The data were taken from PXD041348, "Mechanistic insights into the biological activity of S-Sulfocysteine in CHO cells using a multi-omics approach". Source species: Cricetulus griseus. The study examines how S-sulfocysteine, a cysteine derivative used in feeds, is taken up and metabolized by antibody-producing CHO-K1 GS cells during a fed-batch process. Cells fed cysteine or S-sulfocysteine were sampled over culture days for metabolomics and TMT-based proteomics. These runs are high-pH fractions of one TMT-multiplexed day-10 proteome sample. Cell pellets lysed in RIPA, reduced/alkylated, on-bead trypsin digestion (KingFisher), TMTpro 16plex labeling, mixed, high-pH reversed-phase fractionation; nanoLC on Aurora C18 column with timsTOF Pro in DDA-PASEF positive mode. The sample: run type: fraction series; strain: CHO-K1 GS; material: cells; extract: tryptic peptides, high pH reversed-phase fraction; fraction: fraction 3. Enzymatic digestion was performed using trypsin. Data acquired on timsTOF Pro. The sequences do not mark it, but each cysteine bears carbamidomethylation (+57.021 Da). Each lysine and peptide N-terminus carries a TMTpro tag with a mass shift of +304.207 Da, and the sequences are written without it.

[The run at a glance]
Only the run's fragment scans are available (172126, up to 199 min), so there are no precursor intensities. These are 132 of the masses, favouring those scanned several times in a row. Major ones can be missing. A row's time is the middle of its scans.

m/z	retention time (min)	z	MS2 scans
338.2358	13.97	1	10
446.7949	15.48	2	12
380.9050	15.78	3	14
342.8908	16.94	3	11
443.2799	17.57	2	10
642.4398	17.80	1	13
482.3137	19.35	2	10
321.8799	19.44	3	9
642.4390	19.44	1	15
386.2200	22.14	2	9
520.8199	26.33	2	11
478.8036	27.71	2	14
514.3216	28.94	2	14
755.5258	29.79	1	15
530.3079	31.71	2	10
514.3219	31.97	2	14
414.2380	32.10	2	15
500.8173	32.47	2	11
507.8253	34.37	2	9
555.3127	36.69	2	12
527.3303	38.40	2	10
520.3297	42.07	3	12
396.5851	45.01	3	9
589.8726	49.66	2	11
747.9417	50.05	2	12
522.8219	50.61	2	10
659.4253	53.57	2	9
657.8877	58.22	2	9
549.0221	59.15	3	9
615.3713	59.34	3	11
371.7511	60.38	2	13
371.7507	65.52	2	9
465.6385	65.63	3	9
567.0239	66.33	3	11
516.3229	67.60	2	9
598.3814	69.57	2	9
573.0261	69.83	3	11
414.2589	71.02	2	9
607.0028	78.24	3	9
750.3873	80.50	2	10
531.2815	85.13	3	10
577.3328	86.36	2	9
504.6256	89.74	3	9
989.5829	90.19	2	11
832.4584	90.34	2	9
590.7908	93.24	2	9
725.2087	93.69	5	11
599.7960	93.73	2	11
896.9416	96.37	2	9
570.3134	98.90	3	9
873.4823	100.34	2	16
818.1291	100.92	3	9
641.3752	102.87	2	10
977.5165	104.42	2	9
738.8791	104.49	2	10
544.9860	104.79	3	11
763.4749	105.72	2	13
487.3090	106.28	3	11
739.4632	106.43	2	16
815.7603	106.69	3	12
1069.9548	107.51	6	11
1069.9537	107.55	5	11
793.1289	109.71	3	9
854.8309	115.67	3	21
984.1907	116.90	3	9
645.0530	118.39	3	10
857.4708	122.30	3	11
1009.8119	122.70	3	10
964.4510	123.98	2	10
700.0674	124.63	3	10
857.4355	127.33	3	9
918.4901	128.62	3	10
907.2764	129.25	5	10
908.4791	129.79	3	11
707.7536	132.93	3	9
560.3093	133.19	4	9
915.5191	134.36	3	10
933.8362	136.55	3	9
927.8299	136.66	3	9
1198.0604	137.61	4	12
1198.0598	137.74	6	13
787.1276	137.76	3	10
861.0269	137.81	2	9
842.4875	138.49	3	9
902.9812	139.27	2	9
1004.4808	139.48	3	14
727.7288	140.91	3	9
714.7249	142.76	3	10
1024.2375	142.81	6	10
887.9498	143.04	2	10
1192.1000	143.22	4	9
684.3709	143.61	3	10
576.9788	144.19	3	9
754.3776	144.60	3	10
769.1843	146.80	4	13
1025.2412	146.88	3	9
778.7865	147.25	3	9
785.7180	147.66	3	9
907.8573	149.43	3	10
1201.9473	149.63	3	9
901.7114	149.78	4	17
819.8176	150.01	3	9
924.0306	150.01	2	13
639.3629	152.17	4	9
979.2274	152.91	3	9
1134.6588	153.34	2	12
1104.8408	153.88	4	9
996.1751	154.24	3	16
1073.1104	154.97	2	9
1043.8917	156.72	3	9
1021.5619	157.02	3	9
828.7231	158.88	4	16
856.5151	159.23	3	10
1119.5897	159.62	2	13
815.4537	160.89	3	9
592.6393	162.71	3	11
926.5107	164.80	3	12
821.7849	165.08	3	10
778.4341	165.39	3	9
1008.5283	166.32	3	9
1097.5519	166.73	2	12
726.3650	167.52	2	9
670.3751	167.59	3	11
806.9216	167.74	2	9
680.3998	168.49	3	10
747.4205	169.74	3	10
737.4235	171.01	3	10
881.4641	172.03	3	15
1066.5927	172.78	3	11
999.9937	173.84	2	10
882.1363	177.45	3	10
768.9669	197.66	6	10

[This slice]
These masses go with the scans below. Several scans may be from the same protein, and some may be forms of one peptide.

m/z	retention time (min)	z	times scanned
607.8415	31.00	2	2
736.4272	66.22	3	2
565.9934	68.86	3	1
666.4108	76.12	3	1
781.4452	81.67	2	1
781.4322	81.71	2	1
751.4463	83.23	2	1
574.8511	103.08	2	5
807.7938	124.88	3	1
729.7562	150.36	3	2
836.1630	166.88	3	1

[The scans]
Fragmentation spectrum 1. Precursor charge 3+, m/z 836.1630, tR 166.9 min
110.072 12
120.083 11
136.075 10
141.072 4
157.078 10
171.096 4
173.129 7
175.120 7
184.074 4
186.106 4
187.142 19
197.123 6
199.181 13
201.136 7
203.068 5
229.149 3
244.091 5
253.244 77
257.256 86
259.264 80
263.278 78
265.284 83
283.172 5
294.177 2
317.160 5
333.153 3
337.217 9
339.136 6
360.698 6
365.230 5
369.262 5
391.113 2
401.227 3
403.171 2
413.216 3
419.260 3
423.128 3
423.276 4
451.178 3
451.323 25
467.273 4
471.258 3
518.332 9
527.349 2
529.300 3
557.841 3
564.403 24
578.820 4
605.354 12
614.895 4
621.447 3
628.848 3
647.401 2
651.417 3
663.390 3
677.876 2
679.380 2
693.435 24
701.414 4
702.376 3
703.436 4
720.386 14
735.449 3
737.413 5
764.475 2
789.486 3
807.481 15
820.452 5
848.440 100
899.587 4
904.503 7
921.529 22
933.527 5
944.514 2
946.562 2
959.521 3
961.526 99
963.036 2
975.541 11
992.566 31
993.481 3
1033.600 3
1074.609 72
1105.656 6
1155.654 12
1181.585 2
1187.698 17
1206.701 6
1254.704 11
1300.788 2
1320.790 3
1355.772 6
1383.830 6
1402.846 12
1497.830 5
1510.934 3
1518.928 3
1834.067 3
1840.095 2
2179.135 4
Ions assigned:
y1	451.323
y2	564.403
y3	693.435
y4	807.481
y5	921.529
y6	992.566
y7	1105.656
y8	1206.701
b1	419.260
b2	518.332
b3	605.354
b4	720.386
b5	848.440
b6	961.526
b7	1074.609
b8	1187.698
b9	1300.788
y4-18	789.486
y5-17	904.503
y6-17	975.541
y11-18^2	764.475
b4-18	702.376
b6-17	944.514
b10-18	1383.830
a5	820.452
a6	933.527
int. SD	203.068
int. DQ	244.091
int. LANN	413.216
Proposed peptide: NVSDQILLITLANNELK
Certainty: 99%
From: Leucine-rich repeat protein SHOC-2 (Lrrc20, A0A8C2MBS6)

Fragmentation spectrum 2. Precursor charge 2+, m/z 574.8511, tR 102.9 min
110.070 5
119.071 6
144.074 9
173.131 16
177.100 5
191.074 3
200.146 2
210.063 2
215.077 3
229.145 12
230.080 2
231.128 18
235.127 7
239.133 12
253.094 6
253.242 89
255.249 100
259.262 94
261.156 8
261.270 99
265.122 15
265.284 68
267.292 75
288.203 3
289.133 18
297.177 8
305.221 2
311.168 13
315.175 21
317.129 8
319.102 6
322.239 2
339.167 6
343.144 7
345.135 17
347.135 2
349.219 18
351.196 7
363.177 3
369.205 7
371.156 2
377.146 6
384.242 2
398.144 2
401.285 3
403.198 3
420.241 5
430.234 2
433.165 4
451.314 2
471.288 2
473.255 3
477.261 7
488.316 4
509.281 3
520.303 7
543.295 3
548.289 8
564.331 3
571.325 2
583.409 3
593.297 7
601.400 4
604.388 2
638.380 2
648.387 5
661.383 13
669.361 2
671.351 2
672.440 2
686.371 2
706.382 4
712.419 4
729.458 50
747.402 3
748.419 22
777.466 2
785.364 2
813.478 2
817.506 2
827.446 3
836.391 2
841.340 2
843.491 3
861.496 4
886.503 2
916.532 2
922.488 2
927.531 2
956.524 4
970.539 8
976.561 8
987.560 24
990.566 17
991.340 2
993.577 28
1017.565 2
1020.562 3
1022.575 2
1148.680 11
Ions assigned:
y2	288.203
y3	401.285
y4	488.316
y5	601.400
y6	672.440
y7	729.458
b1	420.241
b2	477.261
b3	548.289
b4	661.383
b5	748.419
b6	861.496
y4-17	471.288
b6-18	843.491
a3	520.303
Proposed peptide: DGALSLLR
Certainty: 90%
From: ethanolamine kinase (Etnk1, A0A8C2QIT6)

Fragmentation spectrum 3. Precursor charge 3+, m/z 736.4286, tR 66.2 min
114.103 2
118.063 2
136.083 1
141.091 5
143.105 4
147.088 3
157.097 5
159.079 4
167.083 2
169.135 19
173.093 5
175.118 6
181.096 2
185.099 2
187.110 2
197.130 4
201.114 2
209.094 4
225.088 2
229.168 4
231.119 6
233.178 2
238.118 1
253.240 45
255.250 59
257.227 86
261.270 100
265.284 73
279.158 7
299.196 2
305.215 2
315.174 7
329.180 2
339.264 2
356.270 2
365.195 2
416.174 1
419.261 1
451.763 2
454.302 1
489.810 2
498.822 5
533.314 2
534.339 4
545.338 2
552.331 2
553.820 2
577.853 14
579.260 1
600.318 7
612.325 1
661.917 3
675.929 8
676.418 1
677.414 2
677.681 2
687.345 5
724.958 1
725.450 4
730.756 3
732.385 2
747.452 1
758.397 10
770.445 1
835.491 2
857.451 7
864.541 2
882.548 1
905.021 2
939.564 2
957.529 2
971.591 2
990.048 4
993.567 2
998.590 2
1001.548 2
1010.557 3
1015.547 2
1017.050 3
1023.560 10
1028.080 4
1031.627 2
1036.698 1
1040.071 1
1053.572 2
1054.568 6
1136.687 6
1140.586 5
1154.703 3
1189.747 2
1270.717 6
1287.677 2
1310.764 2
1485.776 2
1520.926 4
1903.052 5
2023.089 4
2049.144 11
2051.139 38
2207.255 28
Ions assigned:
y1	175.118
y5	600.318
y6	687.345
y8	857.451
y10	1053.572
y11	1140.586
b4^2	498.822
b5^2	534.339
b6	1154.703
b6^2	577.853
b9^2	725.450
b10	1520.926
b3-18^2	454.302
b4-18^2	489.810
b6-18	1136.687
parent-17^3	730.756
parent	2207.255
intact tag	305.215
Proposed peptide: KTSAASPVVASAEQPR
Certainty: 75%
From: Protein phosphatase inhibitor 2 isoform X2 (Ppp1r2, A0A8C2MRA7), if the peptide is right

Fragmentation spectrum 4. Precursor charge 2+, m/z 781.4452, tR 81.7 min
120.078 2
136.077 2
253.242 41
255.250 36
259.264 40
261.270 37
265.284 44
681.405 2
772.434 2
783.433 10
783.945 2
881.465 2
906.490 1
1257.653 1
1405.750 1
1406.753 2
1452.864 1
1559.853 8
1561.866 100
Ions assigned:
y3	681.405
b6	881.465
parent-18^2	772.434
parent	1561.866
immonium F	120.078
Proposed peptide: GFGSEVTEK
Certainty: 60%
From: ethanolamine kinase (Etnk1, A0A8C2QIT6), if the peptide is right

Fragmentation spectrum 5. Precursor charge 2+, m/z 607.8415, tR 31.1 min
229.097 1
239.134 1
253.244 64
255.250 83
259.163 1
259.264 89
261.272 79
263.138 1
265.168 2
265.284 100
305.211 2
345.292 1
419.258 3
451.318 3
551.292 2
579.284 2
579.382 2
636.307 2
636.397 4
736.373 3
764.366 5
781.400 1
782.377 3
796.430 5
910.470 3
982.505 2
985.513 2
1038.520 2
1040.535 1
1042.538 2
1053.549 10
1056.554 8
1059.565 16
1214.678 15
Ions assigned:
y1	451.318
y3	579.382
y4	636.397
b3	579.284
b4	636.307
b6	764.366
a3	551.292
a6	736.373
parent	1214.678
intact tag	305.211
Proposed peptide: CGGGAGK
Certainty: 40%
From: RUN domain-containing protein 3B (Rundc3b, A0A061INN2), if the peptide is right

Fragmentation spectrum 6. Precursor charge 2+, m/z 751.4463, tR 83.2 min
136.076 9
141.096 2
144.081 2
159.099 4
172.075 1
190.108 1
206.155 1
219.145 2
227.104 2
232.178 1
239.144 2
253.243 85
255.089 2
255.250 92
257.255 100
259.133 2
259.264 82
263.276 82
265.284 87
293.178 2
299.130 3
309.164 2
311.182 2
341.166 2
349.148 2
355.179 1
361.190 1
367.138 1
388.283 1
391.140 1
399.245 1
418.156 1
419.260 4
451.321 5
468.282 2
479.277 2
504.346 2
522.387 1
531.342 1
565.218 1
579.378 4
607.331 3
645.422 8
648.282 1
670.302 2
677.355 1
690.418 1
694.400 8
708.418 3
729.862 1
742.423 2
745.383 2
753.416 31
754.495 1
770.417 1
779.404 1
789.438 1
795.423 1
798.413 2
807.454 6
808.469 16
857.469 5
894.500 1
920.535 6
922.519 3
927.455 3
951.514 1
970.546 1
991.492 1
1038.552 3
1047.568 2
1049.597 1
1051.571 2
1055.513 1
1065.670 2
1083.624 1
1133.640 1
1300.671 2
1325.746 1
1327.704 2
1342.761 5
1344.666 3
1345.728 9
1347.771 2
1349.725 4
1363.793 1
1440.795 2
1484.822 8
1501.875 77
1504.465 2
Ions assigned:
y1	451.321
y3	694.400
y4	857.469
y5	970.546
y6	1083.624
b1	419.260
b3	645.422
b4	808.469
b5	922.519
b6	1051.571
a2	504.346
parent	1501.875
immonium Y	136.076
Proposed peptide: NIIYNEK
Certainty: 90%
From: ethanolamine kinase (Etnk1, A0A8C2QIT6)

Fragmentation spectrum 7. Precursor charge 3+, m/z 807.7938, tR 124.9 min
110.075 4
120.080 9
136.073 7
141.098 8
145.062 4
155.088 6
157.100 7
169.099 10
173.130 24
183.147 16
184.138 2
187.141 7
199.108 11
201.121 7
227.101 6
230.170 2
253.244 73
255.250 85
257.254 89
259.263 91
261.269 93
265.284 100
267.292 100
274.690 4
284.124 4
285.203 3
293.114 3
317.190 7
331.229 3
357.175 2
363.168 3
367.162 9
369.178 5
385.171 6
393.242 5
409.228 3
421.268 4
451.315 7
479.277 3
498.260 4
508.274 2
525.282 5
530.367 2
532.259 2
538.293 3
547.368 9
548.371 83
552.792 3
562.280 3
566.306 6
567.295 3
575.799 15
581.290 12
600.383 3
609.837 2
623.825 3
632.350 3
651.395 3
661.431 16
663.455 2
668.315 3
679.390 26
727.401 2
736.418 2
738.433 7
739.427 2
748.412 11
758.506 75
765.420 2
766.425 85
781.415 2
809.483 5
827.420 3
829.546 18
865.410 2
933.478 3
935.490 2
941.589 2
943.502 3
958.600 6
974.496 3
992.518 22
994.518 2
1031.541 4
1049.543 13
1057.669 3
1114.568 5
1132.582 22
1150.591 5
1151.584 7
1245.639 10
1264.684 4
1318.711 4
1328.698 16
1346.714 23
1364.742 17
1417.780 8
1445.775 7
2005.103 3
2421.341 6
Ions assigned: no assignments
Proposed peptide: no peptide assigned

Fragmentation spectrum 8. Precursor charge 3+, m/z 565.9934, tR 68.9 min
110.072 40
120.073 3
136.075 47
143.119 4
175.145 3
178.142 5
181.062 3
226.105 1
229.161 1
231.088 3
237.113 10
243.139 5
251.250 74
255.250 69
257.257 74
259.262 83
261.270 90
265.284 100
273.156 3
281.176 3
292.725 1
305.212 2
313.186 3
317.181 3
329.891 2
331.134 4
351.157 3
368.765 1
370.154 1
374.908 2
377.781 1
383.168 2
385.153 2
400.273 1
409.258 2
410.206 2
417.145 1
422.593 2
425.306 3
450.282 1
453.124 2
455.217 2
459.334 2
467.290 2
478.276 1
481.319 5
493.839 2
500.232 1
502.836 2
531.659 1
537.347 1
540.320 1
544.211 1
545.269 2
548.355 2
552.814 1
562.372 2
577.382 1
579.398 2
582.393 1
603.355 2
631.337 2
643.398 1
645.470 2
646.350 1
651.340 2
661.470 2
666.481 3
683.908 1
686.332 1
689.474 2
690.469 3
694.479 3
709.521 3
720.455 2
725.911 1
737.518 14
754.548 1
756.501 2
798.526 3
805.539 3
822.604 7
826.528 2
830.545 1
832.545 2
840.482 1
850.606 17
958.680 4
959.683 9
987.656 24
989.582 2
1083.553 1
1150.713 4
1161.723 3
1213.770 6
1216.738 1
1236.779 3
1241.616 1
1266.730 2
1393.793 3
Ions assigned:
b1	737.518
b2	850.606
b3	987.656
b4	1150.713
b6	1393.793
b7^2	725.911
a1	709.521
a2	822.604
a3	959.683
int. HYNE	544.211
immonium H	110.072
immonium Y	136.075
intact tag	305.212
Proposed peptide: KLHYNEGLN
Certainty: 25%
From: Protein phosphatase inhibitor 2 isoform X2 (Ppp1r2, A0A8C2MRA7), if the peptide is right

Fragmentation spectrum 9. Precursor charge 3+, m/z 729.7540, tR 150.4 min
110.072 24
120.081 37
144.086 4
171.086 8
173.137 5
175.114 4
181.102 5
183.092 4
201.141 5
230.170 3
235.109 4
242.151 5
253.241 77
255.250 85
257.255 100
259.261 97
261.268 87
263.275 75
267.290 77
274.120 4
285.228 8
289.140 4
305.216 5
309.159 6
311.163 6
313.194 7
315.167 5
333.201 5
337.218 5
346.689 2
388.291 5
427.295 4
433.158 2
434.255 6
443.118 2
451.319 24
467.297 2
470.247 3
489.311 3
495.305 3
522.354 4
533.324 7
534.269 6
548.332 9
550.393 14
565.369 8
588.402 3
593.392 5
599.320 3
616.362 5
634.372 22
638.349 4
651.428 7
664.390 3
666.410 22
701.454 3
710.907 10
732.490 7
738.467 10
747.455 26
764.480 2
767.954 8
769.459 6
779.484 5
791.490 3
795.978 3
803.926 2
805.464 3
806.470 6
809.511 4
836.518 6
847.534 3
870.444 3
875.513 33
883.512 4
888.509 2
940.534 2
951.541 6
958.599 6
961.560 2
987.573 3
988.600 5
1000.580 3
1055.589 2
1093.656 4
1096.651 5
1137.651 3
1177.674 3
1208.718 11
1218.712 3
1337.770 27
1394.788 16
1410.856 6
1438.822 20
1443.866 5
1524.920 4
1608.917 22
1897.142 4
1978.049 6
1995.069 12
Ions assigned:
y1	451.319
y3	666.410
y5	836.518
y6	951.541
b1	434.255
b2	533.324
b3	634.372
b4	747.455
b5	875.513
b6	988.600
y2-17	548.332
b3-18	616.362
b8-18	1218.712
immonium F	120.081
intact tag	305.216
Proposed peptide: EVTLQLFTDGITNK
Certainty: 99%
From: ethanolamine kinase (Etnk1, A0A8C2QIT6)
Another precursor seems to contribute: LAVLQEHLETLGPSSDLASTVK [z=4] - b3 588.402, y4 738.467, b9 1337.770, b10 1438.822, b12 1608.917, b16 1995.069

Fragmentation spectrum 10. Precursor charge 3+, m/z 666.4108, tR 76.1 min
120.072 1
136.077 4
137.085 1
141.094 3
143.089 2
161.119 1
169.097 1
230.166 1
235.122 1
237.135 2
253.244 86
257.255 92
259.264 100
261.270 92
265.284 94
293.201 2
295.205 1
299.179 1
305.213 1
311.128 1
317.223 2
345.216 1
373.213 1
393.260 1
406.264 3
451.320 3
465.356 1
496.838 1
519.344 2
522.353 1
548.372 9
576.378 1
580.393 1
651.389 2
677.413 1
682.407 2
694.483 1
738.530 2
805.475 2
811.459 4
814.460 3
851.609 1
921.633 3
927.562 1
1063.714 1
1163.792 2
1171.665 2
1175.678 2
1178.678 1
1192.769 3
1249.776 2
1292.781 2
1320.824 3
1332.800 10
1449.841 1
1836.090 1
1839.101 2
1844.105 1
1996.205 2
Ions assigned:
y1	451.320
y2	548.372
y3	677.413
y5	805.475
b3	921.633
b4^2	496.838
b5	1063.714
b6	1192.769
b7	1249.776
b8	1320.824
b9	1449.841
intact tag	305.213
Proposed peptide: KLAAAEGAEPK
Certainty: 90%
From: Protein phosphatase inhibitor 2 isoform X2 (Ppp1r2, A0A8C2MRA7)

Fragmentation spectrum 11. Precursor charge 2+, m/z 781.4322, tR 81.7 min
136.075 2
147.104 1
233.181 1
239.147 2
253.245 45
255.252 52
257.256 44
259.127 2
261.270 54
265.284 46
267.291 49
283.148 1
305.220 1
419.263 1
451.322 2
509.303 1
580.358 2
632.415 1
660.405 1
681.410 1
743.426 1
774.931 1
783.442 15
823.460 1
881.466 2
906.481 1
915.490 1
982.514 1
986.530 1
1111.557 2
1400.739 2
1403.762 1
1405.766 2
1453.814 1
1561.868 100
Ions assigned:
y1	451.322
y2	580.358
y3	681.410
b2	509.303
b6	881.466
b7	982.514
b8	1111.557
parent	1561.868
Proposed peptide: GFGSEVTEK
Certainty: 90%
From: ethanolamine kinase (Etnk1, A0A8C2QIT6)

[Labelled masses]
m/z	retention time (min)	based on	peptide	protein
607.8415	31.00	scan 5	CGGGAGK (only a guess)	Rundc3b, if the peptide is right
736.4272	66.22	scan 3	KTSAASPVVASAEQPR (uncertain)	Ppp1r2, if the peptide is right
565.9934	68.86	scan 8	KLHYNEGLN (only a guess)	Ppp1r2, if the peptide is right
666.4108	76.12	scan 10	KLAAAEGAEPK	Ppp1r2
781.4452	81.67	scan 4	GFGSEVTEK (uncertain)	Etnk1, if the peptide is right
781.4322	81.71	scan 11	GFGSEVTEK	Etnk1
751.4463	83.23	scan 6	NIIYNEK	Etnk1
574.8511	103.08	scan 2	DGALSLLR	Etnk1
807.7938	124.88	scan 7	no label	-
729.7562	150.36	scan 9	EVTLQLFTDGITNK	Etnk1
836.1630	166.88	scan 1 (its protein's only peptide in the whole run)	NVSDQILLITLANNELK	Lrrc20 (rests on one peptide)

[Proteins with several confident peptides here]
- Scans 2, 6, 9 and 11: 4 peptides of ethanolamine kinase (Etnk1, A0A8C2QIT6). These scans cover residues 31-38, 48-61, 226-232 and 293-301 of its 363 residues. Scan 4 may belong here too.